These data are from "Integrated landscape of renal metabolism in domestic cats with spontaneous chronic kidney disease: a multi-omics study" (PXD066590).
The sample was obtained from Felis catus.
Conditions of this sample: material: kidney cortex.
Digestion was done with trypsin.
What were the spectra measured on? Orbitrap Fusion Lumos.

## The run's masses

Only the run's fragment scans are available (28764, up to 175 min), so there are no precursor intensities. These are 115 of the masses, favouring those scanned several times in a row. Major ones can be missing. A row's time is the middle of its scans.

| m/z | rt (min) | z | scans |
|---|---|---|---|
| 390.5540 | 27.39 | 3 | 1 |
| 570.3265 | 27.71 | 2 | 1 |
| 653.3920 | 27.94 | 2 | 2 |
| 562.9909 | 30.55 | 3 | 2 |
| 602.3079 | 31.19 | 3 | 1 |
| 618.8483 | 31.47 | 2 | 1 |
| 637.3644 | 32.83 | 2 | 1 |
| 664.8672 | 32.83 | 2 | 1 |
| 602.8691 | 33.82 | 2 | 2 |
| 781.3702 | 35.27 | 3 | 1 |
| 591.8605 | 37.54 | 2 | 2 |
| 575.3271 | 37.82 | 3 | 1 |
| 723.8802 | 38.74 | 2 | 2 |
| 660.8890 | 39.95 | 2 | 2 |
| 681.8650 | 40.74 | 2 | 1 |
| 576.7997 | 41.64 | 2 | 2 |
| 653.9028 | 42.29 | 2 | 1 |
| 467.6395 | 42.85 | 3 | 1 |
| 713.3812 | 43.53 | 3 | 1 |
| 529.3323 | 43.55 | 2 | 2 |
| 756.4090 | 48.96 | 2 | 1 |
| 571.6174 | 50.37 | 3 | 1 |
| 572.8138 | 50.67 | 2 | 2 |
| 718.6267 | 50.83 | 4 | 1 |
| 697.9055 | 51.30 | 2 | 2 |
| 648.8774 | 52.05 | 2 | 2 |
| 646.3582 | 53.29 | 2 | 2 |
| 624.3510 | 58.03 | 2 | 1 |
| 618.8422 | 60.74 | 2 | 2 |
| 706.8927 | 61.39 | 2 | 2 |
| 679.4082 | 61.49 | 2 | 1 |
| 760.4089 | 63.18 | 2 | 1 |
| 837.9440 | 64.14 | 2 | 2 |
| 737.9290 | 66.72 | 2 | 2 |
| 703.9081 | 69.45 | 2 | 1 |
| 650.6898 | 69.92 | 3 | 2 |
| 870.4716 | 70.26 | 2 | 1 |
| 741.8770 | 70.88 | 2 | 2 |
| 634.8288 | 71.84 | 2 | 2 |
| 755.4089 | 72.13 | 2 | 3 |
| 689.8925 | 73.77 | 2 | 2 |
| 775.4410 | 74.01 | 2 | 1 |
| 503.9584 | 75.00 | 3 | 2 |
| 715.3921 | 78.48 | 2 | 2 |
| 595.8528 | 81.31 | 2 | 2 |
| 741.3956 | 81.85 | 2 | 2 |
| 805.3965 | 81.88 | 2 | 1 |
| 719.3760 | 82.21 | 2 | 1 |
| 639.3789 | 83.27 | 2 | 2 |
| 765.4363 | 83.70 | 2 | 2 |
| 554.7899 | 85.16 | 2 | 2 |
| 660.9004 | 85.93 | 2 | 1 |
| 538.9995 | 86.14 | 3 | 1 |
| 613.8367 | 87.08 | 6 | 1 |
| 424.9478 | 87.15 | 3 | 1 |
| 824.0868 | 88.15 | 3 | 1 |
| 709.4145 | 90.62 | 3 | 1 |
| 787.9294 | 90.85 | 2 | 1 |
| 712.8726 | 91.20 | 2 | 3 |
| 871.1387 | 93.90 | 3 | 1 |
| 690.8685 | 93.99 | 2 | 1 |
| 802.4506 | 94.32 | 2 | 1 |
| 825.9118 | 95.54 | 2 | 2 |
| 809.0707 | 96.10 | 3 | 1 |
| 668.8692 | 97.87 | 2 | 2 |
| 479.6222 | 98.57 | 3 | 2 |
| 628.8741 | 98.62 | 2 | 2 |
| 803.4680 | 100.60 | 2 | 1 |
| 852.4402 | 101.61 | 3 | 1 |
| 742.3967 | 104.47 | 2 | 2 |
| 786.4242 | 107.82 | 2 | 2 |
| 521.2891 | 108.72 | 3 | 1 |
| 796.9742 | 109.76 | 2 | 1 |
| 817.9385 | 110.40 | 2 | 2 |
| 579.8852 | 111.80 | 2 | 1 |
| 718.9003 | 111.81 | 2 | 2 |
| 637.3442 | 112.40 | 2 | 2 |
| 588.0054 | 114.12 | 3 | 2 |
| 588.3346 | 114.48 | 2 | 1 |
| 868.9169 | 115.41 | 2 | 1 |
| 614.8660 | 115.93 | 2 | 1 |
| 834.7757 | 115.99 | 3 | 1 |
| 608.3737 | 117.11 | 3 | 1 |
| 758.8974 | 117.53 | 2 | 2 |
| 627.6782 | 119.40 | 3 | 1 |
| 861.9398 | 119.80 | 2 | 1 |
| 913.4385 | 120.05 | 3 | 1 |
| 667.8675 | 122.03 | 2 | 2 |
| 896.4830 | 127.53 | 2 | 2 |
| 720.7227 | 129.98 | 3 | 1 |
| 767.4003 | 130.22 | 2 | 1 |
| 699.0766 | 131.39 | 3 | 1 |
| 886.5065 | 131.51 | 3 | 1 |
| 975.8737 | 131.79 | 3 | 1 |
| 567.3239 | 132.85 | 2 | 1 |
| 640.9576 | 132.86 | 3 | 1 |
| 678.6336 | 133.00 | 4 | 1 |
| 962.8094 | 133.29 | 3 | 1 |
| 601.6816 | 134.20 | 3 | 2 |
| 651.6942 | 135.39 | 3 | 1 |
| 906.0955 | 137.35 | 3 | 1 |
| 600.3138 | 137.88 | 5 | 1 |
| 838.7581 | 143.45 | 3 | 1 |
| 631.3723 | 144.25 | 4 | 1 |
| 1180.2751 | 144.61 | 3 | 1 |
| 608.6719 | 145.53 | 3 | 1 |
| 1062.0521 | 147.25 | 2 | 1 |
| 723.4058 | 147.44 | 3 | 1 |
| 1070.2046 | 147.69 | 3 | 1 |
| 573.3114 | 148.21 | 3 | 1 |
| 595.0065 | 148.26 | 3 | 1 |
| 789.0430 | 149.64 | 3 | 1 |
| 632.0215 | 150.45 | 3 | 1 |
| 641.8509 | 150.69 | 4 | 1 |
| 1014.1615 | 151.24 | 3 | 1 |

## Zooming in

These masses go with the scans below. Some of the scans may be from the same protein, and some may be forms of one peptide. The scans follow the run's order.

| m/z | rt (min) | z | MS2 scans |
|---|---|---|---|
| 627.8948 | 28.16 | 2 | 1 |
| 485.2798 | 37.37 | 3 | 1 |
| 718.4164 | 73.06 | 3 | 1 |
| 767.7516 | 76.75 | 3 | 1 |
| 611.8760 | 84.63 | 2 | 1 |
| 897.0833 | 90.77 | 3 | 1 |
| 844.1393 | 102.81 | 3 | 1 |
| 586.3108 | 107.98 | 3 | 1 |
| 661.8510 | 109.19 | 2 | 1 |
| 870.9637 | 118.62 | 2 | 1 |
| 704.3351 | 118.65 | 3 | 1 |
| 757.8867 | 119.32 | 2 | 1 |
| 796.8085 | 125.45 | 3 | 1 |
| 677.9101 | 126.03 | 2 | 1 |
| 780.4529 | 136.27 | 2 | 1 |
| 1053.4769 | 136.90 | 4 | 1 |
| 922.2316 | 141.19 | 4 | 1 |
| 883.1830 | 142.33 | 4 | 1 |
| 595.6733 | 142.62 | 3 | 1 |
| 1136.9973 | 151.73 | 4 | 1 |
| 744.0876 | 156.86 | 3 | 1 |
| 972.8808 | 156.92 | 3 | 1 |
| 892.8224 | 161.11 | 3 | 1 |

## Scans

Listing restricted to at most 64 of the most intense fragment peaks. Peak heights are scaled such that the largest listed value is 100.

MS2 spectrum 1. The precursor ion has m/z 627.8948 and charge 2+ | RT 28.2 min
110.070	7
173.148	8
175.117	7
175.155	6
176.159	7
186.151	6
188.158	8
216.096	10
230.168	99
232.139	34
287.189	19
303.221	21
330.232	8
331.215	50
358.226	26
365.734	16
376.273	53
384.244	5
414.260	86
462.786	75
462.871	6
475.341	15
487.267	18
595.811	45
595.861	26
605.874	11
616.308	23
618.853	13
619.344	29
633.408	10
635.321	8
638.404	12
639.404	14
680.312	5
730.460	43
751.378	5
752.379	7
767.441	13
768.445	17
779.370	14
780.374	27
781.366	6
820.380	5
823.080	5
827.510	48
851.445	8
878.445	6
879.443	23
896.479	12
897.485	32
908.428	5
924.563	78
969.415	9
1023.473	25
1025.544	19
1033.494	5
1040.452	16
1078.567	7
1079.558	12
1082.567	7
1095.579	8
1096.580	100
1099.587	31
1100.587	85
Top candidate: (tmt)-TPPPGTVK(tmt), probability 98%
Source protein: Secretory carrier-associated membrane protein (SCAMP1, A0ABI7Y9M7)
Peak assignments:
110.070	7	?
173.148	8	?
175.117	7	?
175.155	6	?
176.159	7	?
186.151	6	?
188.158	8	?
216.096	10	?
230.168	99	tag ion
232.139	34	?
287.189	19	?
303.221	21	a1
330.232	8	?
331.215	50	b1
358.226	26	?
365.734	16	y5^2
376.273	53	y1
384.244	5	?
414.260	86	y6^2
462.786	75	y7^2
462.871	6	?
475.341	15	y2
487.267	18	?
595.811	45	?
595.861	26	?
605.874	11	?
616.308	23	?
618.853	13	?
619.344	29	?
633.408	10	y4
635.321	8	?
638.404	12	?
639.404	14	?
680.312	5	?
730.460	43	y5
751.378	5	?
752.379	7	?
767.441	13	?
768.445	17	?
779.370	14	?
780.374	27	?
781.366	6	?
820.380	5	?
823.080	5	?
827.510	48	y6
851.445	8	?
878.445	6	?
879.443	23	?
896.479	12	?
897.485	32	?
908.428	5	?
924.563	78	y7
969.415	9	?
1023.473	25	?
1025.544	19	?
1033.494	5	?
1040.452	16	?
1078.567	7	?
1079.558	12	?
1082.567	7	?
1095.579	8	?
1096.580	100	?
1099.587	31	?
1100.587	85	?

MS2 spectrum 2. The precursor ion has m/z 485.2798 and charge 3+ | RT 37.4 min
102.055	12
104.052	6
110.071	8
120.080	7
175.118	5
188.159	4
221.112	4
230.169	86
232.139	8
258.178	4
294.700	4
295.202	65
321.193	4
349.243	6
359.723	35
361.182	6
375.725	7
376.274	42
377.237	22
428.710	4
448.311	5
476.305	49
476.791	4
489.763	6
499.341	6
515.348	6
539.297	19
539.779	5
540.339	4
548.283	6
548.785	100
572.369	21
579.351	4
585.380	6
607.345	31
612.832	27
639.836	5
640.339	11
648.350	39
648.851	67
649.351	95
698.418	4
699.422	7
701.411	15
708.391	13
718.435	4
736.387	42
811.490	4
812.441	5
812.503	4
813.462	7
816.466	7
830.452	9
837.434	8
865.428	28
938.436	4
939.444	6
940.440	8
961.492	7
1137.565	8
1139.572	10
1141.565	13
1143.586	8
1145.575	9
Top candidate: (tmt)-FVMEEGRK(tmt), probability 99%
Source protein: Fructose-1,6-bisphosphatase 1 (FBP1, A0ABI7WF20)
Peak assignments:
102.055	12	imm. E
104.052	6	imm. M
110.071	8	?
120.080	7	imm. F
175.118	5	?
188.159	4	?
221.112	4	?
230.169	86	tag ion
232.139	8	?
258.178	4	y2-NH3^2
294.700	4	?
295.202	65	y3^2
321.193	4	?
349.243	6	a1
359.723	35	y4^2
361.182	6	?
375.725	7	?
376.274	42	y1
377.237	22	b1
428.710	4	?
448.311	5	a2
476.305	49	b2
476.791	4	?
489.763	6	y6^2
499.341	6	?
515.348	6	y2-NH3
539.297	19	y7^2
539.779	5	b7^2
540.339	4	?
548.283	6	?
548.785	100	?
572.369	21	y3-NH3
579.351	4	a3
585.380	6	?
607.345	31	b3
612.832	27	?
639.836	5	?
640.339	11	?
648.350	39	?
648.851	67	?
649.351	95	?
698.418	4	?
699.422	7	?
701.411	15	y4-NH3
708.391	13	a4
718.435	4	y4
736.387	42	b4
811.490	4	?
812.441	5	?
812.503	4	?
813.462	7	?
816.466	7	?
830.452	9	y5-NH3
837.434	8	a5
865.428	28	b5
938.436	4	?
939.444	6	?
940.440	8	?
961.492	7	y6-NH3
1137.565	8	?
1139.572	10	?
1141.565	13	?
1143.586	8	?
1145.575	9	?

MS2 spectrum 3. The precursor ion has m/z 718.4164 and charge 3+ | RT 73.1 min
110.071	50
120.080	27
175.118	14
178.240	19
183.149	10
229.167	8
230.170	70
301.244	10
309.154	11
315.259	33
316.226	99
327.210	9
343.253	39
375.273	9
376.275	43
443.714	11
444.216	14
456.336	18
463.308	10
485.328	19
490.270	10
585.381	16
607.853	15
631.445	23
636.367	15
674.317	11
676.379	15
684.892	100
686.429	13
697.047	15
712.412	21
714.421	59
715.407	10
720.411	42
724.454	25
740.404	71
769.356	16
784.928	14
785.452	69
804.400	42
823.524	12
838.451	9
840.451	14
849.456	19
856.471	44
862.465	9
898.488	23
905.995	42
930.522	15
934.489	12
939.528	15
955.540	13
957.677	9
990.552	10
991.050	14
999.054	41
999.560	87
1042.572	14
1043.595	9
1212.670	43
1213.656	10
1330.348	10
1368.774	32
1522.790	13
Top candidate: (tmt)-IIEEAPGPGINSDVRK(tmt), probability 99%
Source protein: Methylcrotonoyl-CoA carboxylase 1 (MCCC1, A0ABI7YYC7)
Peak assignments:
110.071	50	?
120.080	27	?
175.118	14	?
178.240	19	?
183.149	10	?
229.167	8	?
230.170	70	tag ion
301.244	10	?
309.154	11	int(PGPG)
315.259	33	a1
316.226	99	y3^2
327.210	9	?
343.253	39	b1
375.273	9	?
376.275	43	y1
443.714	11	?
444.216	14	?
456.336	18	b2
463.308	10	?
485.328	19	?
490.270	10	?
585.381	16	b3
607.853	15	y9^2
631.445	23	y3
636.367	15	y10^2
674.317	11	?
676.379	15	y11-NH3^2
684.892	100	y11^2
686.429	13	a4
697.047	15	?
712.412	21	precursor-H2O^3
714.421	59	b4
715.407	10	?
720.411	42	y12^2
724.454	25	?
740.404	71	?
769.356	16	?
784.928	14	y13^2
785.452	69	b5
804.400	42	?
823.524	12	?
838.451	9	?
840.451	14	y14-H2O^2
849.456	19	y14^2
856.471	44	?
862.465	9	?
898.488	23	?
905.995	42	y15^2
930.522	15	y6-NH3
934.489	12	?
939.528	15	b7
955.540	13	?
957.677	9	?
990.552	10	?
991.050	14	?
999.054	41	?
999.560	87	?
1042.572	14	?
1043.595	9	y7-NH3
1212.670	43	?
1213.656	10	?
1330.348	10	?
1368.774	32	y11
1522.790	13	b13

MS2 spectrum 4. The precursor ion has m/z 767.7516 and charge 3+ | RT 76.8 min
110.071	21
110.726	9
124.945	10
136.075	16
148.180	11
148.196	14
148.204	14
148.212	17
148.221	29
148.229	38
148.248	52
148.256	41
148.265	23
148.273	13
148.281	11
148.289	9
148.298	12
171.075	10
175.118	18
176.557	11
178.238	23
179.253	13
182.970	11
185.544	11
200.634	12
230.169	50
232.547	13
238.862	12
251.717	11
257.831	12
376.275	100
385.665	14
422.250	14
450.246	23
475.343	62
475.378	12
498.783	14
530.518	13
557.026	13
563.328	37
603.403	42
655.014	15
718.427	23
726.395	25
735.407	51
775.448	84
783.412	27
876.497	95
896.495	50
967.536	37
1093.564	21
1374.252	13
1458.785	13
Top candidate: AGIAHLYGIAGSTNVTGDQVK(tmt), probability 99%
Source protein: Fructose-1,6-bisphosphatase 1 (FBP1, A0ABI7WF20)
Peak assignments:
110.071	21	imm. H
110.726	9	?
124.945	10	?
136.075	16	imm. Y
148.180	11	?
148.196	14	?
148.204	14	?
148.212	17	?
148.221	29	?
148.229	38	?
148.248	52	?
148.256	41	?
148.265	23	?
148.273	13	?
148.281	11	?
148.289	9	?
148.298	12	?
171.075	10	?
175.118	18	?
176.557	11	?
178.238	23	?
179.253	13	?
182.970	11	?
185.544	11	?
200.634	12	?
230.169	50	tag ion
232.547	13	?
238.862	12	?
251.717	11	?
257.831	12	?
376.275	100	y1
385.665	14	?
422.250	14	a5
450.246	23	b5
475.343	62	y2
475.378	12	?
498.783	14	?
530.518	13	?
557.026	13	?
563.328	37	b6
603.403	42	y3
655.014	15	?
718.427	23	y4
726.395	25	b7
735.407	51	?
775.448	84	y5
783.412	27	b8
876.497	95	y6
896.495	50	b9
967.536	37	b10
1093.564	21	b12-H2O
1374.252	13	?
1458.785	13	?

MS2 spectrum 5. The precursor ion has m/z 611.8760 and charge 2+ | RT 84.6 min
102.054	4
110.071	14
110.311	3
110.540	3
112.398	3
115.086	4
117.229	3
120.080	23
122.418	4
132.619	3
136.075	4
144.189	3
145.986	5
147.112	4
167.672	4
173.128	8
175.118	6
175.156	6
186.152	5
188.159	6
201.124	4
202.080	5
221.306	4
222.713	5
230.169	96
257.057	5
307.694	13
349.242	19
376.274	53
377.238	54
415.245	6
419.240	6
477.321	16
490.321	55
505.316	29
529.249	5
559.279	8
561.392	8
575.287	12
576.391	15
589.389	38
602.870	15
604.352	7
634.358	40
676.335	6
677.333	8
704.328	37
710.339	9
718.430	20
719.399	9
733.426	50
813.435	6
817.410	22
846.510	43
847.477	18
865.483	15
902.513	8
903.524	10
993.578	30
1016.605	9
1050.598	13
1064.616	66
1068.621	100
Top candidate: none found

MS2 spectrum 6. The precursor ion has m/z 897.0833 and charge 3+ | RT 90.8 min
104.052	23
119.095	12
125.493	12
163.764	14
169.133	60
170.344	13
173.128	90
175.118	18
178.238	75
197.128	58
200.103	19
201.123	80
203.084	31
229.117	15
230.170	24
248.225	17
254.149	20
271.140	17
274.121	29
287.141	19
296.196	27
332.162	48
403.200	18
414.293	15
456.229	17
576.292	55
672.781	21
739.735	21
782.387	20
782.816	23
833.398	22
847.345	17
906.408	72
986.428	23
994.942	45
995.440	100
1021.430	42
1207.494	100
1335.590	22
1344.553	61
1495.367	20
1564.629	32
Top candidate: SIMAAAGVPVVEGYHGEDQSDQC(cam)LR, probability 99%
Source protein: Methylcrotonoyl-CoA carboxylase 1 (MCCC1, A0ABI7YYC7)
Peak assignments:
104.052	23	imm. M
119.095	12	?
125.493	12	?
163.764	14	?
169.133	60	int(VP-CO)
170.344	13	?
173.128	90	a2
175.118	18	y1
178.238	75	?
197.128	58	int(VP)
200.103	19	int(AAG)
201.123	80	b2
203.084	31	int(MA)
229.117	15	int(VE)
230.170	24	?
248.225	17	?
254.149	20	int(GVP)
271.140	17	int(AAAG)
274.121	29	int(C(cam)L)
287.141	19	?
296.196	27	int(VPV)
332.162	48	b3
403.200	18	b4
414.293	15	?
456.229	17	b5-H2O
576.292	55	y4
672.781	21	y11^2
739.735	21	?
782.387	20	?
782.816	23	y13^2
833.398	22	?
847.345	17	y14^2
906.408	72	y7
986.428	23	y17-NH3^2
994.942	45	y17^2
995.440	100	y17^2 13C
1021.430	42	y8
1207.494	100	y10
1335.590	22	?
1344.553	61	y11
1495.367	20	?
1564.629	32	y13

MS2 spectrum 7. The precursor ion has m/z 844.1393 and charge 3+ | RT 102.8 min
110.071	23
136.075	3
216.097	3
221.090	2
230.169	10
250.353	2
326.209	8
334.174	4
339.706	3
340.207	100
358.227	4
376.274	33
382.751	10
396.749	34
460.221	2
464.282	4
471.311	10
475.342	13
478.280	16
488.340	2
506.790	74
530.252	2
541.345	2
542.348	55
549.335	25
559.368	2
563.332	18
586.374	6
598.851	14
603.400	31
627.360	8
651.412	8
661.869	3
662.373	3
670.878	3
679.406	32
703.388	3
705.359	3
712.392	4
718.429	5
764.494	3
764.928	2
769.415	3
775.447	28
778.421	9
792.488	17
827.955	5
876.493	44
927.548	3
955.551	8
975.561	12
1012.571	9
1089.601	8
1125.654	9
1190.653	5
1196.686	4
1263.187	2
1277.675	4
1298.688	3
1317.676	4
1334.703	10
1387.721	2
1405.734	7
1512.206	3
Relative to scan 4, the neutral mass is about 229.16 Da heavier. Shared peaks include scan 4's y1, y2, y3, y4, y5 and y6. Moved by the same mass: that scan's b5 to 679.406, b6 to 792.488, b7 to 955.551, b8 to 1012.571, b9 to 1125.654.
Top candidate: (tmt)-AGIAHLYGIAGSTNVTGDQVK(tmt), probability 99%
Source protein: Fructose-1,6-bisphosphatase 1 (FBP1, A0ABI7WF20)
Peak assignments:
110.071	23	imm. H
136.075	3	imm. Y
216.097	3	int(TN)
221.090	2	int(YG)
230.169	10	tag ion
250.353	2	?
326.209	8	?
334.174	4	int(LYG)
339.706	3	?
340.207	100	b5^2
358.227	4	b2
376.274	33	y1
382.751	10	?
396.749	34	b6^2
460.221	2	?
464.282	4	?
471.311	10	b3
475.342	13	y2
478.280	16	b7^2
488.340	2	?
506.790	74	b8^2
530.252	2	?
541.345	2	?
542.348	55	b4
549.335	25	?
559.368	2	?
563.332	18	b9^2
586.374	6	y3-NH3
598.851	14	b10^2
603.400	31	y3
627.360	8	b11^2
651.412	8	a5
661.869	3	b12-H2O^2
662.373	3	b12-H2O^2 13C
670.878	3	b12^2
679.406	32	b5
703.388	3	?
705.359	3	?
712.392	4	b13-H2O^2
718.429	5	y4
764.494	3	a6
764.928	2	?
769.415	3	b14-H2O^2
775.447	28	y5
778.421	9	b14^2
792.488	17	b6
827.955	5	b15^2
876.493	44	y6
927.548	3	?
955.551	8	b7
975.561	12	y7
1012.571	9	b8
1089.601	8	y8
1125.654	9	b9
1190.653	5	y9
1196.686	4	b10
1263.187	2	?
1277.675	4	y10
1298.688	3	?
1317.676	4	y11-NH3
1334.703	10	y11
1387.721	2	y12-H2O
1405.734	7	y12
1512.206	3	?

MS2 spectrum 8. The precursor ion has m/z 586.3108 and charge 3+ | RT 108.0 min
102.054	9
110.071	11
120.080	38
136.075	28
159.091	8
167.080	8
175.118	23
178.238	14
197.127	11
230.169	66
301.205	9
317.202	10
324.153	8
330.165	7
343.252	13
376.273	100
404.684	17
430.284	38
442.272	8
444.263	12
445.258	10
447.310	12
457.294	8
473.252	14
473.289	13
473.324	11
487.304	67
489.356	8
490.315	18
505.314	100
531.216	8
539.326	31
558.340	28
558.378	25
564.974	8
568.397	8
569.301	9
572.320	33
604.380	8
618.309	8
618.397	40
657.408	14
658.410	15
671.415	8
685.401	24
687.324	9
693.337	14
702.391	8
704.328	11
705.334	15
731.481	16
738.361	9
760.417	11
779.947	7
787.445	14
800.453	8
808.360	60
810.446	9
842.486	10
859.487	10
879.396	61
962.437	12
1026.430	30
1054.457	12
Top candidate: (tmt)-SFNDDAM(ox)LIEK(tmt), probability 99%
Source protein: Methylcrotonoyl-CoA carboxylase 1 (MCCC1, A0ABI7YYC7)
Peak assignments:
102.054	9	imm. E
110.071	11	?
120.080	38	imm. F
136.075	28	?
159.091	8	?
167.080	8	?
175.118	23	?
178.238	14	?
197.127	11	?
230.169	66	tag ion
301.205	9	?
317.202	10	b1
324.153	8	?
330.165	7	?
343.252	13	?
376.273	100	y1
404.684	17	?
430.284	38	?
442.272	8	?
444.263	12	?
445.258	10	?
447.310	12	?
457.294	8	?
473.252	14	?
473.289	13	?
473.324	11	?
487.304	67	y2-H2O
489.356	8	?
490.315	18	?
505.314	100	y2
531.216	8	?
539.326	31	?
558.340	28	?
558.378	25	?
564.974	8	precursor-CH4SO^3
568.397	8	?
569.301	9	?
572.320	33	?
604.380	8	?
618.309	8	?
618.397	40	y3
657.408	14	?
658.410	15	?
671.415	8	?
685.401	24	?
687.324	9	?
693.337	14	b4
702.391	8	?
704.328	11	?
705.334	15	?
731.481	16	y4
738.361	9	?
760.417	11	?
779.947	7	?
787.445	14	?
800.453	8	?
808.360	60	b5
810.446	9	?
842.486	10	?
859.487	10	?
879.396	61	b6
962.437	12	b7-CH4SO
1026.430	30	b7
1054.457	12	?

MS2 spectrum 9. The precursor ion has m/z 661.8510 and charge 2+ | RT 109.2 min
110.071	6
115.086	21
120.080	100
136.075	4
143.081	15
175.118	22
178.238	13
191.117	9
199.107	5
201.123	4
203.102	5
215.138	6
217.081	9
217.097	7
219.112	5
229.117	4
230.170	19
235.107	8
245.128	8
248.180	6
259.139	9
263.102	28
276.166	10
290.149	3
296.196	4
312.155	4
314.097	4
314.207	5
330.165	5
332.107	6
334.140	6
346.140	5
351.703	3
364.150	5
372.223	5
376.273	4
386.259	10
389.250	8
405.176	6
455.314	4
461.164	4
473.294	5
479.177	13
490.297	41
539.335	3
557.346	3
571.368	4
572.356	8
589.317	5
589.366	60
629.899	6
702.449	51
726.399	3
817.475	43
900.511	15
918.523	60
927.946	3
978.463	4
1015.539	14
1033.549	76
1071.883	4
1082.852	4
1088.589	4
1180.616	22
Top candidate: AAFDTDIVTLTR, probability 99%
Source protein: Fructose-1,6-bisphosphatase 1 (FBP1, A0ABI7WF20)
Peak assignments:
110.071	6	?
115.086	21	a2
120.080	100	imm. F
136.075	4	?
143.081	15	b2
175.118	22	y1
178.238	13	?
191.117	9	int(AF-CO)
199.107	5	?
201.123	4	int(VT)
203.102	5	?
215.138	6	int(TL)
217.081	9	int(DT)
217.097	7	?
219.112	5	int(AF)
229.117	4	int(DI)
230.170	19	?
235.107	8	int(FD-CO)
245.128	8	?
248.180	6	?
259.139	9	y2-NH3
263.102	28	int(FD)
276.166	10	y2
290.149	3	b3
296.196	4	int(IVT-H2O)
312.155	4	int(TDI-H2O)
314.097	4	int(DTD-H2O)
314.207	5	int(IVT)
330.165	5	int(TDI)
332.107	6	int(DTD)
334.140	6	int(AFD)
346.140	5	int(FDT-H2O)
351.703	3	?
364.150	5	int(FDT)
372.223	5	y3-NH3
376.273	4	?
386.259	10	?
389.250	8	y3
405.176	6	b4
455.314	4	?
461.164	4	?
473.294	5	?
479.177	13	int(FDTD)
490.297	41	y4
539.335	3	?
557.346	3	?
571.368	4	?
572.356	8	?
589.317	5	?
589.366	60	y5
629.899	6	?
702.449	51	y6
726.399	3	?
817.475	43	y7
900.511	15	y8-H2O
918.523	60	y8
927.946	3	?
978.463	4	?
1015.539	14	y9-H2O
1033.549	76	y9
1071.883	4	?
1082.852	4	?
1088.589	4	?
1180.616	22	y10

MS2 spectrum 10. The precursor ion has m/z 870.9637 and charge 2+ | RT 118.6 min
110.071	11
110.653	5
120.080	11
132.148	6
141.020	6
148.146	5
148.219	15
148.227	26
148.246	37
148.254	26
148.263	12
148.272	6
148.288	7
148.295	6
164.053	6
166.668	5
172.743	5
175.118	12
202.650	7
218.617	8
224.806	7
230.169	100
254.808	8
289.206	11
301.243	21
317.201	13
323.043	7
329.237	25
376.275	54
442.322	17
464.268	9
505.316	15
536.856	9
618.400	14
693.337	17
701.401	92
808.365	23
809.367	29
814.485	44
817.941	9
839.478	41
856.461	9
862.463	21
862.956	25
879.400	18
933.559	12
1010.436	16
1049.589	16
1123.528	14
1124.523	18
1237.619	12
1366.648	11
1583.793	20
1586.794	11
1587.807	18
Against scan 8, the neutral mass is about 16.00 Da lighter. The peaks in common include scan 8's b1, b4, b5, b6, y1, y2 and y3. Moved by the same mass: that scan's b7 to 1010.436.
Top candidate: (tmt)-SFNDDAMLIEK(tmt), probability 99%
Source protein: Methylcrotonoyl-CoA carboxylase 1 (MCCC1, A0ABI7YYC7)
Peak assignments:
110.071	11	?
110.653	5	?
120.080	11	imm. F
132.148	6	?
141.020	6	?
148.146	5	?
148.219	15	?
148.227	26	?
148.246	37	?
148.254	26	?
148.263	12	?
148.272	6	?
148.288	7	?
148.295	6	?
164.053	6	?
166.668	5	?
172.743	5	?
175.118	12	?
202.650	7	?
218.617	8	?
224.806	7	?
230.169	100	tag ion
254.808	8	?
289.206	11	a1
301.243	21	?
317.201	13	b1
323.043	7	?
329.237	25	?
376.275	54	y1
442.322	17	?
464.268	9	b2
505.316	15	y2
536.856	9	?
618.400	14	y3
693.337	17	b4
701.401	92	?
808.365	23	b5
809.367	29	?
814.485	44	?
817.941	9	?
839.478	41	?
856.461	9	?
862.463	21	?
862.956	25	?
879.400	18	b6
933.559	12	y6
1010.436	16	b7
1049.589	16	?
1123.528	14	b8
1124.523	18	b8 13C
1237.619	12	?
1366.648	11	?
1583.793	20	?
1586.794	11	?
1587.807	18	?

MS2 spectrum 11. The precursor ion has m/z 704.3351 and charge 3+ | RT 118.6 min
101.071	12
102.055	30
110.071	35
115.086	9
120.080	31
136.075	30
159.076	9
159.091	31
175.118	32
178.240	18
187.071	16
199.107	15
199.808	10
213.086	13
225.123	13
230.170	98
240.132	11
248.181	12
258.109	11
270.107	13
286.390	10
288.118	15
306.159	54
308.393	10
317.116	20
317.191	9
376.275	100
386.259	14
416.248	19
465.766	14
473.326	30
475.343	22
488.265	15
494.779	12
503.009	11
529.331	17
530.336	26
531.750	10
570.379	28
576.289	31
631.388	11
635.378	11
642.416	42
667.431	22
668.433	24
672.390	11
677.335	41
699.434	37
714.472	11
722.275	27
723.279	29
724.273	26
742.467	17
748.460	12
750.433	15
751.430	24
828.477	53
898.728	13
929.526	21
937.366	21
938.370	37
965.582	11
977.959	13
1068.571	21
Top candidate: (tmt)-WLLGETSSASQGDEDMR, probability 99%
Source protein: Paralemmin-1 (PALM, A0ABI8A3Z7)
Peak assignments:
101.071	12	imm. Q
102.055	30	imm. E
110.071	35	?
115.086	9	?
120.080	31	?
136.075	30	?
159.076	9	?
159.091	31	imm. W
175.118	32	y1
178.240	18	?
187.071	16	?
199.107	15	?
199.808	10	?
213.086	13	?
225.123	13	?
230.170	98	tag ion
240.132	11	?
248.181	12	?
258.109	11	?
270.107	13	int(GET-H2O)
286.390	10	?
288.118	15	int(GET)
306.159	54	y2
308.393	10	?
317.116	20	?
317.191	9	?
376.275	100	?
386.259	14	?
416.248	19	b1
465.766	14	?
473.326	30	?
475.343	22	?
488.265	15	?
494.779	12	?
503.009	11	?
529.331	17	b2
530.336	26	?
531.750	10	?
570.379	28	?
576.289	31	?
631.388	11	?
635.378	11	?
642.416	42	b3
667.431	22	?
668.433	24	?
672.390	11	?
677.335	41	?
699.434	37	b4
714.472	11	?
722.275	27	y6
723.279	29	?
724.273	26	?
742.467	17	?
748.460	12	?
750.433	15	?
751.430	24	?
828.477	53	b5
898.728	13	?
929.526	21	b6
937.366	21	y8
938.370	37	?
965.582	11	?
977.959	13	?
1068.571	21	?

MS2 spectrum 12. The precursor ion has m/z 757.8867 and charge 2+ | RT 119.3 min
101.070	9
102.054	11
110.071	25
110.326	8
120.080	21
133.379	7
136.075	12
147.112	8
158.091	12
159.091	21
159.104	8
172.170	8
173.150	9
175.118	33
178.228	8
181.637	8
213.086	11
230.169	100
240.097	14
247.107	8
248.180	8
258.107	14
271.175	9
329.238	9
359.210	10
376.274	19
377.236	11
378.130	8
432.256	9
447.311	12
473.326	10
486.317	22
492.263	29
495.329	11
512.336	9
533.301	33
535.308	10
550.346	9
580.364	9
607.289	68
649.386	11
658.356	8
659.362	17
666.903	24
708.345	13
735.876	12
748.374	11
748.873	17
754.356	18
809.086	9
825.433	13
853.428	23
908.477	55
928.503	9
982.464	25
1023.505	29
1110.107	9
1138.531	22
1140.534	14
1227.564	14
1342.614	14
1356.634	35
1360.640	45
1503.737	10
Top candidate: (tmt)-FDDFVETGSIR, probability 99%
Source protein: Scavenger receptor class B member 2 (SCARB2, A0ABI7YPN9)
Peak assignments:
101.070	9	?
102.054	11	imm. E
110.071	25	?
110.326	8	?
120.080	21	imm. F
133.379	7	?
136.075	12	?
147.112	8	?
158.091	12	y1-NH3
159.091	21	?
159.104	8	?
172.170	8	?
173.150	9	?
175.118	33	y1
178.228	8	?
181.637	8	?
213.086	11	?
230.169	100	tag ion
240.097	14	?
247.107	8	?
248.180	8	?
258.107	14	?
271.175	9	y2-NH3
329.238	9	?
359.210	10	?
376.274	19	?
377.236	11	b1
378.130	8	int(DDF)
432.256	9	y4
447.311	12	?
473.326	10	?
486.317	22	?
492.263	29	b2
495.329	11	?
512.336	9	?
533.301	33	y5
535.308	10	?
550.346	9	?
580.364	9	?
607.289	68	b3
649.386	11	?
658.356	8	?
659.362	17	?
666.903	24	?
708.345	13	?
735.876	12	?
748.374	11	?
748.873	17	precursor-H2O^2
754.356	18	b4
809.086	9	?
825.433	13	a5
853.428	23	b5
908.477	55	y8
928.503	9	?
982.464	25	b6
1023.505	29	y9
1110.107	9	?
1138.531	22	y10
1140.534	14	b8
1227.564	14	b9
1342.614	14	?
1356.634	35	?
1360.640	45	?
1503.737	10	?

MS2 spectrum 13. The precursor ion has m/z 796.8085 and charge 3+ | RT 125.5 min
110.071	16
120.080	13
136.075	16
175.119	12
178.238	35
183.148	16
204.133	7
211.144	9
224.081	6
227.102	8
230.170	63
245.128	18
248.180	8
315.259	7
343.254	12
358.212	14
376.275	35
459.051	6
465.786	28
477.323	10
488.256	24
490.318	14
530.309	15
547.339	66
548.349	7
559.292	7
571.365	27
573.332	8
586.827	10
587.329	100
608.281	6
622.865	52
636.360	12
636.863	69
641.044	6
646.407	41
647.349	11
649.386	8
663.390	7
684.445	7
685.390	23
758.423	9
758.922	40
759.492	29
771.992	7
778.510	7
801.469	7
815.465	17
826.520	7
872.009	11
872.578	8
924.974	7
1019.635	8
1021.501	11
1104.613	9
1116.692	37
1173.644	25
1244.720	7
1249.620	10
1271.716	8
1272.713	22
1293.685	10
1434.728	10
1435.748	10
Top candidate: (tmt)-VK(tmt)EDENVPFLLVGNK(tmt), probability 99%
Source protein: Small monomeric GTPase (RALA, A0ABI7XH31)
Peak assignments:
110.071	16	?
120.080	13	imm. F
136.075	16	?
175.119	12	?
178.238	35	?
183.148	16	?
204.133	7	?
211.144	9	?
224.081	6	?
227.102	8	?
230.170	63	tag ion
245.128	18	int(PF)
248.180	8	?
315.259	7	?
343.254	12	?
358.212	14	int(PFL)
376.275	35	y1
459.051	6	?
465.786	28	b4^2
477.323	10	?
488.256	24	?
490.318	14	y2
530.309	15	b5^2
547.339	66	y3
548.349	7	?
559.292	7	?
571.365	27	?
573.332	8	?
586.827	10	?
587.329	100	b6^2
608.281	6	?
622.865	52	?
636.360	12	?
636.863	69	b7^2
641.044	6	?
646.407	41	y4
647.349	11	?
649.386	8	?
663.390	7	?
684.445	7	?
685.390	23	b8^2
758.423	9	?
758.922	40	b9^2
759.492	29	y5
771.992	7	?
778.510	7	?
801.469	7	?
815.465	17	b10^2
826.520	7	?
872.009	11	b11^2
872.578	8	y6
924.974	7	?
1019.635	8	y7
1021.501	11	?
1104.613	9	?
1116.692	37	y8
1173.644	25	b6
1244.720	7	a7
1249.620	10	?
1271.716	8	?
1272.713	22	b7
1293.685	10	?
1434.728	10	?
1435.748	10	?

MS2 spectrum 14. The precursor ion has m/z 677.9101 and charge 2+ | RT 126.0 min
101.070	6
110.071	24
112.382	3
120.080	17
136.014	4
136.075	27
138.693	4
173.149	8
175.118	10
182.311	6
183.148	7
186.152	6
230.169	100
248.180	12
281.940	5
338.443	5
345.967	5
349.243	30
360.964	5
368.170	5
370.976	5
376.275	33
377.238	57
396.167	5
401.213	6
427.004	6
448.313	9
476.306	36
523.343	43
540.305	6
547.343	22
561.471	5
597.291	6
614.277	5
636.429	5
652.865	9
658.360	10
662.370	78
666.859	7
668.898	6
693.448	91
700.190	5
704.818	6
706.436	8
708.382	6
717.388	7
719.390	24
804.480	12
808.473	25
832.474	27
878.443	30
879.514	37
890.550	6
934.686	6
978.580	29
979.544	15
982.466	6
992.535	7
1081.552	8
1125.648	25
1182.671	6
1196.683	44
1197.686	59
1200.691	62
Top candidate: (tmt)-FVADGIFK(tmt), probability 99%
Source protein: Small ribosomal subunit protein uS3 (RPS3, A0ABI7ZXA7)
Peak assignments:
101.070	6	?
110.071	24	?
112.382	3	?
120.080	17	imm. F
136.014	4	?
136.075	27	?
138.693	4	?
173.149	8	?
175.118	10	?
182.311	6	?
183.148	7	?
186.152	6	?
230.169	100	tag ion
248.180	12	?
281.940	5	?
338.443	5	?
345.967	5	?
349.243	30	a1
360.964	5	?
368.170	5	?
370.976	5	?
376.275	33	y1
377.238	57	b1
396.167	5	?
401.213	6	?
427.004	6	?
448.313	9	a2
476.306	36	b2
523.343	43	y2
540.305	6	?
547.343	22	b3
561.471	5	?
597.291	6	?
614.277	5	?
636.429	5	y3
652.865	9	?
658.360	10	?
662.370	78	b4
666.859	7	?
668.898	6	precursor-H2O^2
693.448	91	y4
700.190	5	?
704.818	6	?
706.436	8	?
708.382	6	?
717.388	7	?
719.390	24	b5
804.480	12	a6
808.473	25	y5
832.474	27	b6
878.443	30	?
879.514	37	y6
890.550	6	?
934.686	6	?
978.580	29	y7
979.544	15	b7
982.466	6	?
992.535	7	?
1081.552	8	?
1125.648	25	?
1182.671	6	?
1196.683	44	?
1197.686	59	?
1200.691	62	?

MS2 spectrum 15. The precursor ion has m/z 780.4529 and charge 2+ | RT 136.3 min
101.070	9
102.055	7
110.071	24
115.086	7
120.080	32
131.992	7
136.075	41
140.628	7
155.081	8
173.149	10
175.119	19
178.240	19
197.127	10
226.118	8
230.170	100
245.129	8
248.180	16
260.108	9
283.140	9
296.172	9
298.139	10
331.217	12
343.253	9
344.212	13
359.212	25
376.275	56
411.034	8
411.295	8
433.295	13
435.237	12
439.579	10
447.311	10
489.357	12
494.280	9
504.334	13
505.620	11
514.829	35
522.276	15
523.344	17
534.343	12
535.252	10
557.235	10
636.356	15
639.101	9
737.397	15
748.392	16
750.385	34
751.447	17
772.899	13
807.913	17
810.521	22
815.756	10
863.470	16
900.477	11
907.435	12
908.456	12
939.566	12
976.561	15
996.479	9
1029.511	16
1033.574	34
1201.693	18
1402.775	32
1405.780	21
Top candidate: (tmt)-EYVELLGPVVGR, probability 99%
Source protein: Acyl-CoA synthetase family member 3 (ACSF3, A0ABI7WN92)
Peak assignments:
101.070	9	?
102.055	7	imm. E
110.071	24	?
115.086	7	?
120.080	32	?
131.992	7	?
136.075	41	imm. Y
140.628	7	?
155.081	8	?
173.149	10	?
175.119	19	y1
178.240	19	?
197.127	10	?
226.118	8	?
230.170	100	tag ion
245.129	8	?
248.180	16	?
260.108	9	?
283.140	9	?
296.172	9	?
298.139	10	?
331.217	12	a1
343.253	9	?
344.212	13	?
359.212	25	b1
376.275	56	?
411.034	8	?
411.295	8	?
433.295	13	?
435.237	12	?
439.579	10	?
447.311	10	?
489.357	12	?
494.280	9	a2
504.334	13	?
505.620	11	?
514.829	35	?
522.276	15	b2
523.344	17	?
534.343	12	?
535.252	10	?
557.235	10	?
636.356	15	?
639.101	9	?
737.397	15	?
748.392	16	?
750.385	34	b4
751.447	17	?
772.899	13	?
807.913	17	?
810.521	22	y8
815.756	10	?
863.470	16	b5
900.477	11	?
907.435	12	?
908.456	12	?
939.566	12	y9
976.561	15	b6
996.479	9	?
1029.511	16	?
1033.574	34	b7
1201.693	18	y11
1402.775	32	?
1405.780	21	?

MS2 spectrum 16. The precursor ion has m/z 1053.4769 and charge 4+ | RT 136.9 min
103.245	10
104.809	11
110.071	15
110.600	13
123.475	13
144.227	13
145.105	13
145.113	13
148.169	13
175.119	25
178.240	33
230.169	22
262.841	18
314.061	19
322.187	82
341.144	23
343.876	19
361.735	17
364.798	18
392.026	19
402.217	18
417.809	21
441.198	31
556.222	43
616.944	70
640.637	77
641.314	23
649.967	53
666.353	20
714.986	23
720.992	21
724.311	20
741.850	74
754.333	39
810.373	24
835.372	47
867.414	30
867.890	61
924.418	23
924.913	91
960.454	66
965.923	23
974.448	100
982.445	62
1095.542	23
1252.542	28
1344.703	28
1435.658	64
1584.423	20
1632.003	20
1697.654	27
Top candidate: (tmt)-GDAC(cam)K(tmt)DDFDHDNVPDIDDIC(cam)PENIDISETDFR, probability 90%
Source protein: Thrombospondin 1 (THBS1, A0ABI7YQD1)
Peak assignments:
103.245	10	?
104.809	11	?
110.071	15	imm. H
110.600	13	?
123.475	13	?
144.227	13	?
145.105	13	?
145.113	13	?
148.169	13	?
175.119	25	y1
178.240	33	?
230.169	22	tag ion
262.841	18	?
314.061	19	?
322.187	82	y2
341.144	23	int(PEN)
343.876	19	?
361.735	17	?
364.798	18	?
392.026	19	?
402.217	18	b2
417.809	21	?
441.198	31	int(PDID)
556.222	43	int(PDIDD)
616.944	70	b12^3
640.637	77	?
641.314	23	?
649.967	53	b13^3
666.353	20	?
714.986	23	?
720.992	21	?
724.311	20	?
741.850	74	b9^2
754.333	39	y6
810.373	24	b10^2
835.372	47	?
867.414	30	y7
867.890	61	b11^2
924.418	23	?
924.913	91	b12^2
960.454	66	?
965.923	23	?
974.448	100	b13^2
982.445	62	y8
1095.542	23	?
1252.542	28	?
1344.703	28	?
1435.658	64	y12
1584.423	20	?
1632.003	20	?
1697.654	27	?

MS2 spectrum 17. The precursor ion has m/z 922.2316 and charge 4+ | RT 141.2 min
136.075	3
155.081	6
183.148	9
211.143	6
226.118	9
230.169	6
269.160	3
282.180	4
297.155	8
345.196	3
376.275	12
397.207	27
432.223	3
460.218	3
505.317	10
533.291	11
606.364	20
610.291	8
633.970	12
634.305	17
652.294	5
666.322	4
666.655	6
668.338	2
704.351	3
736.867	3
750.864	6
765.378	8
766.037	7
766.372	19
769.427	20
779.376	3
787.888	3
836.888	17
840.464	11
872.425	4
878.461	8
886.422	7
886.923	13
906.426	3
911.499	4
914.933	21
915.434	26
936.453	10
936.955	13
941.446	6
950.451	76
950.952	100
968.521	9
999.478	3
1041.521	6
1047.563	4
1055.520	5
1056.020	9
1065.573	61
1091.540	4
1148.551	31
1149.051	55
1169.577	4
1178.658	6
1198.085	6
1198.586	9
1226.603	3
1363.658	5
Top candidate: (tmt)-DC(cam)FIIYQGHHGDVGAPIADVILPGAAYTEK(tmt), probability 99%
Source protein: NADH-ubiquinone oxidoreductase 75 kDa subunit, mitochondrial (NDUFS1, A0ABI7ZB33)
Peak assignments:
136.075	3	imm. Y
155.081	6	int(PG)
183.148	9	int(PI-CO)
211.143	6	int(PI)
226.118	9	int(GAP)
230.169	6	tag ion
269.160	3	?
282.180	4	int(API)
297.155	8	int(PGAA)
345.196	3	b1
376.275	12	y1
397.207	27	int(PIAD)
432.223	3	?
460.218	3	int(PGAAY)
505.317	10	y2
533.291	11	y8^2
606.364	20	y3
610.291	8	b14^3
633.970	12	b15^3
634.305	17	b15^3 13C
652.294	5	b3
666.322	4	b16^3
666.655	6	b16^3 13C
668.338	2	?
704.351	3	?
736.867	3	?
750.864	6	b10^2
765.378	8	b4
766.037	7	b19^3
766.372	19	?
769.427	20	y4
779.376	3	b11^2
787.888	3	?
836.888	17	b12^2
840.464	11	y5
872.425	4	?
878.461	8	b5
886.422	7	b13^2
886.923	13	b13^2 13C
906.426	3	b14-NH3^2
911.499	4	y6
914.933	21	b14^2
915.434	26	b14^2 13C
936.453	10	?
936.955	13	?
941.446	6	b15-H2O^2
950.451	76	b15^2
950.952	100	b15^2 13C
968.521	9	y7
999.478	3	?
1041.521	6	b6
1047.563	4	y8-H2O
1055.520	5	b17^2
1056.020	9	b17^2 13C
1065.573	61	y8
1091.540	4	?
1148.551	31	b19^2
1149.051	55	b19^2 13C
1169.577	4	b7
1178.658	6	y9
1198.085	6	b20^2
1198.586	9	b20^2 13C
1226.603	3	b8
1363.658	5	b9

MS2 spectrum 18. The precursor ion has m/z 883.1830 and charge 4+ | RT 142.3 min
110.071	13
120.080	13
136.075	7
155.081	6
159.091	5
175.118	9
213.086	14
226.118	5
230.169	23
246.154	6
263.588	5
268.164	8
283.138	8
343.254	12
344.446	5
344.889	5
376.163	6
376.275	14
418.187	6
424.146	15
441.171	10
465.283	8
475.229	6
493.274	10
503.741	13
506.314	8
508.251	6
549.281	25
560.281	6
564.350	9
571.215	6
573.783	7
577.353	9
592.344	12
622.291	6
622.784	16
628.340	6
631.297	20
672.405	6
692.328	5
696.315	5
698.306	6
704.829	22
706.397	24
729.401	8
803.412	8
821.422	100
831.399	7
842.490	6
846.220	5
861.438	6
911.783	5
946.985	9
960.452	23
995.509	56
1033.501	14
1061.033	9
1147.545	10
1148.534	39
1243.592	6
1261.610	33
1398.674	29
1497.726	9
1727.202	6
Top candidate: (tmt)-IYAEDPDNNFMPGAGPLVHLSTPQADLC(cam)TR with an M+1 precursor, probability 99%
Source protein: Methylcrotonoyl-CoA carboxylase 1 (MCCC1, A0ABI7YYC7)
Peak assignments:
110.071	13	imm. H
120.080	13	imm. F
136.075	7	imm. Y
155.081	6	int(PG)
159.091	5	?
175.118	9	y1
213.086	14	int(DP)
226.118	5	int(PQ)
230.169	23	tag ion
246.154	6	?
263.588	5	?
268.164	8	int(GPL)
283.138	8	int(PGAG)
343.254	12	b1
344.446	5	?
344.889	5	?
376.163	6	int(NNF)
376.275	14	?
418.187	6	y3-H2O
424.146	15	?
441.171	10	int(PDNN)
465.283	8	?
475.229	6	?
493.274	10	int(PGAGPL)
503.741	13	?
506.314	8	b2
508.251	6	?
549.281	25	y4
560.281	6	?
564.350	9	?
571.215	6	?
573.783	7	?
577.353	9	b3
592.344	12	?
622.291	6	?
622.784	16	?
628.340	6	?
631.297	20	?
672.405	6	?
692.328	5	?
696.315	5	?
698.306	6	?
704.829	22	?
706.397	24	b4
729.401	8	?
803.412	8	b5-H2O
821.422	100	b5
831.399	7	?
842.490	6	?
846.220	5	?
861.438	6	?
911.783	5	?
946.985	9	y18^2
960.452	23	y8
995.509	56	y19^2
1033.501	14	b7
1061.033	9	y20^2
1147.545	10	b8
1148.534	39	y10
1243.592	6	?
1261.610	33	?
1398.674	29	y12
1497.726	9	?
1727.202	6	?

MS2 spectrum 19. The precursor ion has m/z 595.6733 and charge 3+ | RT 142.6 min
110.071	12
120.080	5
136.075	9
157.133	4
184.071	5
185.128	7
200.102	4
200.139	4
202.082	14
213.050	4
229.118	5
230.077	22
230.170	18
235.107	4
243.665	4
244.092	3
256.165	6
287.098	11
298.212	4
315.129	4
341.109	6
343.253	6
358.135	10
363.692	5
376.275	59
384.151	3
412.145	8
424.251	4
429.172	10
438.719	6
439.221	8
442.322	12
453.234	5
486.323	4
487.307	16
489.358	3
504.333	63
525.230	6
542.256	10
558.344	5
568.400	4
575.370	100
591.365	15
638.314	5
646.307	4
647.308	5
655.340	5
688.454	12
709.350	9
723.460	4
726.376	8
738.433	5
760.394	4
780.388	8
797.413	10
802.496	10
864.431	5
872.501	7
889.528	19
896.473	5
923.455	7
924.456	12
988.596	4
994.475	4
Top candidate: NDGAAILAAVSNIAQK(tmt), probability 99%
Source protein: NADH-ubiquinone oxidoreductase 75 kDa subunit, mitochondrial (NDUFS1, A0ABI7ZB33)
Peak assignments:
110.071	12	?
120.080	5	?
136.075	9	?
157.133	4	int(AI-CO)
184.071	5	?
185.128	7	int(AI)
200.102	4	int(AQ)
200.139	4	?
202.082	14	a2
213.050	4	b2-NH3
229.118	5	?
230.077	22	b2
230.170	18	tag ion
235.107	4	?
243.665	4	?
244.092	3	int(DGA)
256.165	6	int(AAI)
287.098	11	b3
298.212	4	int(AIL)
315.129	4	int(DGAA)
341.109	6	b4-NH3
343.253	6	?
358.135	10	b4
363.692	5	?
376.275	59	y1
384.151	3	?
412.145	8	b5-NH3
424.251	4	?
429.172	10	b5
438.719	6	?
439.221	8	?
442.322	12	?
453.234	5	?
486.323	4	y2-H2O
487.307	16	y2-NH3
489.358	3	?
504.333	63	y2
525.230	6	b6-NH3
542.256	10	b6
558.344	5	y3-NH3
568.400	4	?
575.370	100	y3
591.365	15	?
638.314	5	b7-NH3
646.307	4	?
647.308	5	?
655.340	5	b7
688.454	12	y4
709.350	9	b8-NH3
723.460	4	?
726.376	8	b8
738.433	5	?
760.394	4	?
780.388	8	b9-NH3
797.413	10	b9
802.496	10	y5
864.431	5	?
872.501	7	y6-NH3
889.528	19	y6
896.473	5	b10
923.455	7	?
924.456	12	?
988.596	4	y7
994.475	4	?

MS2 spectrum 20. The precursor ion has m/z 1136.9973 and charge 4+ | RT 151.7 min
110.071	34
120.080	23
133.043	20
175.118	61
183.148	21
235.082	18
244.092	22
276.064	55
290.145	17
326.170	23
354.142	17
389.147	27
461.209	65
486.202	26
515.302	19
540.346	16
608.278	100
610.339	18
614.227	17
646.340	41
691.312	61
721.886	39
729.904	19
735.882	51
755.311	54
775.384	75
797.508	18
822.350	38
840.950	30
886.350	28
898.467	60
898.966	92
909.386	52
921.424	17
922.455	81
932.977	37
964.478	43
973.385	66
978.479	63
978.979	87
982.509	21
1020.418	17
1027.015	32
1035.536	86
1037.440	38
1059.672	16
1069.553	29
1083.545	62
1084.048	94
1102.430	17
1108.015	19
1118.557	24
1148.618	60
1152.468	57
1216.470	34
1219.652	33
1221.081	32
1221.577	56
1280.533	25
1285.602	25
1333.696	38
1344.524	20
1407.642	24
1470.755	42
Top candidate: (tmt)-EGVMEFLLANHPLDC(cam)PIC(cam)DQGGEC(cam)DLQDQSMM(ox)FGNDR with an M+1 precursor, probability 90%; or (tmt)-EGVMEFLLANHPLDC(cam)PIC(cam)DQGGEC(cam)DLQDQSM(ox)MFGNDR with an M+1 precursor, probability 10%
Too few site-determining ions to place the modification firmly.
Source protein: NADH-ubiquinone oxidoreductase 75 kDa subunit, mitochondrial (NDUFS1, A0ABI7ZB33)
Peak assignments for the first candidate:
110.071	34	imm. H
120.080	23	imm. F
133.043	20	imm. C(cam)
175.118	61	y1
183.148	21	?
235.082	18	?
244.092	22	int(DQ)
276.064	55	int(DC(cam))
290.145	17	y2
326.170	23	int(PLD)
354.142	17	?
389.147	27	int(LDC(cam))
461.209	65	y4
486.202	26	int(PLDC(cam))
515.302	19	b3
540.346	16	?
608.278	100	y5
610.339	18	?
614.227	17	?
646.340	41	b4
691.312	61	y6-CH4SO
721.886	39	?
729.904	19	?
735.882	51	b11^2
755.311	54	y6
775.384	75	b5
797.508	18	?
822.350	38	y7-CH4SO
840.950	30	b13^2
886.350	28	y7
898.467	60	b14^2
898.966	92	b14^2 13C
909.386	52	y8-CH4SO
921.424	17	?
922.455	81	b6
932.977	37	?
964.478	43	?
973.385	66	y8
978.479	63	b15^2
978.979	87	b15^2 13C
982.509	21	?
1020.418	17	?
1027.015	32	b16^2
1035.536	86	b7
1037.440	38	y9-CH4SO
1059.672	16	?
1069.553	29	?
1083.545	62	b17^2
1084.048	94	b17^2 13C
1102.430	17	?
1108.015	19	?
1118.557	24	?
1148.618	60	b8
1152.468	57	y10-CH4SO
1216.470	34	y10
1219.652	33	b9
1221.081	32	b19^2
1221.577	56	b19^2 13C
1280.533	25	y11-CH4SO
1285.602	25	?
1333.696	38	b10
1344.524	20	y11
1407.642	24	?
1470.755	42	b11

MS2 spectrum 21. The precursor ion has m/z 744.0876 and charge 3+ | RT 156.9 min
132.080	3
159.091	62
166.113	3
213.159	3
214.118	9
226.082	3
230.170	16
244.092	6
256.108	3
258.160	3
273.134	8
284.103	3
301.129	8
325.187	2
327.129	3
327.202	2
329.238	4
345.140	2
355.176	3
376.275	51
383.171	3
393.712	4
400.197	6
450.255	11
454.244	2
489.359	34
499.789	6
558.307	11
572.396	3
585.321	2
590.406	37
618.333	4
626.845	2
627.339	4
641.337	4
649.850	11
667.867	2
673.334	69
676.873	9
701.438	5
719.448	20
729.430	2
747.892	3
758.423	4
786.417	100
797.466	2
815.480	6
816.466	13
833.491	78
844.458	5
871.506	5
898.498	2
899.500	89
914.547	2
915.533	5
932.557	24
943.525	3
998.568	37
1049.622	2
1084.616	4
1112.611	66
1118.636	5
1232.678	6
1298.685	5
Top candidate: (tmt)-VNDDIIVNWVNETLK(tmt), probability 99%
Source protein: Lymphocyte cytosolic protein 1 (LCP1, A0ABI7ZKA3)
Peak assignments:
132.080	3	?
159.091	62	imm. W
166.113	3	?
213.159	3	int(IV)
214.118	9	int(VN)
226.082	3	int(NE-H2O)
230.170	16	tag ion
244.092	6	int(NE)
256.108	3	?
258.160	3	?
273.134	8	int(NW-CO)
284.103	3	?
301.129	8	int(NW)
325.187	2	?
327.129	3	int(NET-H2O)
327.202	2	int(IVN)
329.238	4	b1
345.140	2	int(NET)
355.176	3	?
376.275	51	y1
383.171	3	?
393.712	4	?
400.197	6	int(VNW)
450.255	11	?
454.244	2	?
489.359	34	y2
499.789	6	?
558.307	11	b3
572.396	3	y3-H2O
585.321	2	?
590.406	37	y3
618.333	4	?
626.845	2	?
627.339	4	?
641.337	4	?
649.850	11	?
667.867	2	?
673.334	69	b4
676.873	9	?
701.438	5	y4-H2O
719.448	20	y4
729.430	2	?
747.892	3	?
758.423	4	a5
786.417	100	b5
797.466	2	?
815.480	6	y5-H2O
816.466	13	y5-NH3
833.491	78	y5
844.458	5	?
871.506	5	a6
898.498	2	?
899.500	89	b6
914.547	2	y6-H2O
915.533	5	y6-NH3
932.557	24	y6
943.525	3	?
998.568	37	b7
1049.622	2	?
1084.616	4	a8
1112.611	66	b8
1118.636	5	y7
1232.678	6	y8
1298.685	5	b9

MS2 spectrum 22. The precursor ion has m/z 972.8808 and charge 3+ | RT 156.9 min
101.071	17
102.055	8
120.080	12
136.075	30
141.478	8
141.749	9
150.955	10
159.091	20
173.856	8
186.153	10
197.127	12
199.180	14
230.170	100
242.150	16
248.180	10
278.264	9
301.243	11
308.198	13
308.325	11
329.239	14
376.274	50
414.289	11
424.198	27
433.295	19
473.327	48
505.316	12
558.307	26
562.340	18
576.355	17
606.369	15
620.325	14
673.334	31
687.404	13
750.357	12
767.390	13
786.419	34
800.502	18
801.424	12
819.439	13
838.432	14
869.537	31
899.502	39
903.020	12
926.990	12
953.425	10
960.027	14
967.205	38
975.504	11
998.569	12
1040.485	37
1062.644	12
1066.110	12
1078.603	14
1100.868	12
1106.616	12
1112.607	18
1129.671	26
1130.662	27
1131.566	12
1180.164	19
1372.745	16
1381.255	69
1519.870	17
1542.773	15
Compared with scan 21, the neutral mass is about 686.38 Da heavier. The peaks in common include that scan's b1, b3, b4, b5, b6, b7, b8 and y1. Moved by the same mass: scan 21's y5 to 1519.870 (y9 here).
Top candidate: (tmt)-VNDDIIVNWVNETLK(tmt)EAEK(tmt), probability 99%
Source protein: Lymphocyte cytosolic protein 1 (LCP1, A0ABI7ZKA3)
Peak assignments:
101.071	17	?
102.055	8	imm. E
120.080	12	?
136.075	30	?
141.478	8	?
141.749	9	?
150.955	10	?
159.091	20	imm. W
173.856	8	?
186.153	10	?
197.127	12	?
199.180	14	?
230.170	100	tag ion
242.150	16	?
248.180	10	?
278.264	9	?
301.243	11	a1
308.198	13	?
308.325	11	?
329.239	14	b1
376.274	50	y1
414.289	11	?
424.198	27	?
433.295	19	?
473.327	48	?
505.316	12	y2
558.307	26	b3
562.340	18	?
576.355	17	y3
606.369	15	?
620.325	14	?
673.334	31	b4
687.404	13	?
750.357	12	?
767.390	13	?
786.419	34	b5
800.502	18	?
801.424	12	?
819.439	13	?
838.432	14	?
869.537	31	?
899.502	39	b6
903.020	12	y11^2
926.990	12	?
953.425	10	?
960.027	14	y12^2
967.205	38	precursor-NH3^3
975.504	11	?
998.569	12	b7
1040.485	37	?
1062.644	12	y5
1066.110	12	y14^2
1078.603	14	?
1100.868	12	?
1106.616	12	b15^2
1112.607	18	b8
1129.671	26	?
1130.662	27	?
1131.566	12	?
1180.164	19	y16^2
1372.745	16	?
1381.255	69	?
1519.870	17	y9
1542.773	15	?

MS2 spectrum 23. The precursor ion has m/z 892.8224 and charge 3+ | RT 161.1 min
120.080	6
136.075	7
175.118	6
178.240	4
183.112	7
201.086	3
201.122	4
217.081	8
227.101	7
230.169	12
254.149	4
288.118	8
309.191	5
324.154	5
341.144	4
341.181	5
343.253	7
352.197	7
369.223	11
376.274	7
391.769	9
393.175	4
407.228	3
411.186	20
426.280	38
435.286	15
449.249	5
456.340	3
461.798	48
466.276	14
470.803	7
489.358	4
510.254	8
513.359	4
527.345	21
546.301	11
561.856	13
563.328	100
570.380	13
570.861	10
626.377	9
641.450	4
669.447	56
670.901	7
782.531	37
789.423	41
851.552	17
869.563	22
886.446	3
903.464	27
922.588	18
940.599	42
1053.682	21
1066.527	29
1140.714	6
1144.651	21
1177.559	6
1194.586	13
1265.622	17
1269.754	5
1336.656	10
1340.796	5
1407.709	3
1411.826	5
Top candidate: (tmt)-ILGGVISAISEAAAQYNPEPPPPR, probability 99%
Source protein: EF-hand domain-containing protein (PCYOX1, A0ABI7ZTT2)
Peak assignments:
120.080	6	?
136.075	7	imm. Y
175.118	6	y1
178.240	4	?
183.112	7	int(IS-H2O)
201.086	3	int(EA)
201.122	4	int(IS)
217.081	8	int(SE)
227.101	7	int(PE)
230.169	12	tag ion
254.149	4	?
288.118	8	int(SEA)
309.191	5	?
324.154	5	int(PEP)
341.144	4	int(NPE)
341.181	5	?
343.253	7	b1
352.197	7	y3-NH3
369.223	11	y3
376.274	7	?
391.769	9	?
393.175	4	?
407.228	3	?
411.186	20	?
426.280	38	?
435.286	15	?
449.249	5	y4-NH3
456.340	3	b2
461.798	48	?
466.276	14	y4
470.803	7	?
489.358	4	?
510.254	8	?
513.359	4	b3
527.345	21	?
546.301	11	y5-NH3
561.856	13	?
563.328	100	y5
570.380	13	b4
570.861	10	?
626.377	9	?
641.450	4	a5
669.447	56	b5
670.901	7	?
782.531	37	b6
789.423	41	y7
851.552	17	b7-H2O
869.563	22	b7
886.446	3	y8-NH3
903.464	27	y8
922.588	18	b8-H2O
940.599	42	b8
1053.682	21	b9
1066.527	29	y9
1140.714	6	b10
1144.651	21	?
1177.559	6	y10-NH3
1194.586	13	y10
1265.622	17	y11
1269.754	5	b11
1336.656	10	y12
1340.796	5	b12
1407.709	3	?
1411.826	5	b13

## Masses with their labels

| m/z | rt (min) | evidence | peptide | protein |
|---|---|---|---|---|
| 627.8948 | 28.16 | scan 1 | (tmt)-TPPPGTVK(tmt) | SCAMP1 |
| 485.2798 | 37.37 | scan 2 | (tmt)-FVMEEGRK(tmt) | FBP1 |
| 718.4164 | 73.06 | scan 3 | (tmt)-IIEEAPGPGINSDVRK(tmt) | MCCC1 |
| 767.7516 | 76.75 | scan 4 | AGIAHLYGIAGSTNVTGDQVK(tmt) | FBP1 |
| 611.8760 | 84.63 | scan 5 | not assigned | - |
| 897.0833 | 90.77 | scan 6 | SIMAAAGVPVVEGYHGEDQSDQC(cam)LR | MCCC1 |
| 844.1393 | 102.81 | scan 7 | (tmt)-AGIAHLYGIAGSTNVTGDQVK(tmt) | FBP1 |
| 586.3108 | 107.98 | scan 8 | (tmt)-SFNDDAM(ox)LIEK(tmt) | MCCC1 |
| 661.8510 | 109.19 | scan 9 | AAFDTDIVTLTR | FBP1 |
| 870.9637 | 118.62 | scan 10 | (tmt)-SFNDDAMLIEK(tmt) | MCCC1 |
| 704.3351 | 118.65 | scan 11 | (tmt)-WLLGETSSASQGDEDMR | PALM |
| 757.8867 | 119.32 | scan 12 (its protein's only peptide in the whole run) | (tmt)-FDDFVETGSIR | SCARB2 (rests on one peptide) |
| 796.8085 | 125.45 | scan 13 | (tmt)-VK(tmt)EDENVPFLLVGNK(tmt) | RALA |
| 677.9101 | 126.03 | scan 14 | (tmt)-FVADGIFK(tmt) | RPS3 |
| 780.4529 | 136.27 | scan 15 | (tmt)-EYVELLGPVVGR | ACSF3 |
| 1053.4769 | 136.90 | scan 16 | (tmt)-GDAC(cam)K(tmt)DDFDHDNVPDIDDIC(cam)PENIDISETDFR | THBS1 |
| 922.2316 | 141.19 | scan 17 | (tmt)-DC(cam)FIIYQGHHGDVGAPIADVILPGAAYTEK(tmt) | NDUFS1 |
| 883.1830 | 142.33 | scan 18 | (tmt)-IYAEDPDNNFMPGAGPLVHLSTPQADLC(cam)TR with an M+1 precursor | MCCC1 |
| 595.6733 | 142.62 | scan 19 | NDGAAILAAVSNIAQK(tmt) | NDUFS1 |
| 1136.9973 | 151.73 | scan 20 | (tmt)-EGVMEFLLANHPLDC(cam)PIC(cam)DQGGEC(cam)DLQDQSMM(ox)FGNDR with an M+1 precursor (site uncertain) | NDUFS1 |
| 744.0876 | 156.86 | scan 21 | (tmt)-VNDDIIVNWVNETLK(tmt) | LCP1 |
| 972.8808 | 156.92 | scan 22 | (tmt)-VNDDIIVNWVNETLK(tmt)EAEK(tmt) | LCP1 |
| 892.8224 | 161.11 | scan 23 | (tmt)-ILGGVISAISEAAAQYNPEPPPPR | PCYOX1 |

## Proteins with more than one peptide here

- Scans 2, 4, 7 and 9: 3 peptides of Fructose-1,6-bisphosphatase 1 (FBP1, A0ABI7WF20). These scans cover residues 5-24 and 52-72 of its 338 residues.
- Scans 3, 6, 8, 10 and 18: 4 peptides of Methylcrotonoyl-CoA carboxylase 1 (MCCC1, A0ABI7YYC7). These scans cover residues 168-192, 238-248, 285-300 and 386-415 of its 725 residues.
- Scans 17, 19 and 20: 3 peptides of NADH-ubiquinone oxidoreductase 75 kDa subunit, mitochondrial (NDUFS1, A0ABI7ZB33). These scans cover residues 78-114, 448-463 and 527-556 of its 691 residues.
- Scans 21 and 22: 2 peptides of Lymphocyte cytosolic protein 1 (LCP1, A0ABI7ZKA3). These scans cover residues 640-658 of its 751 residues.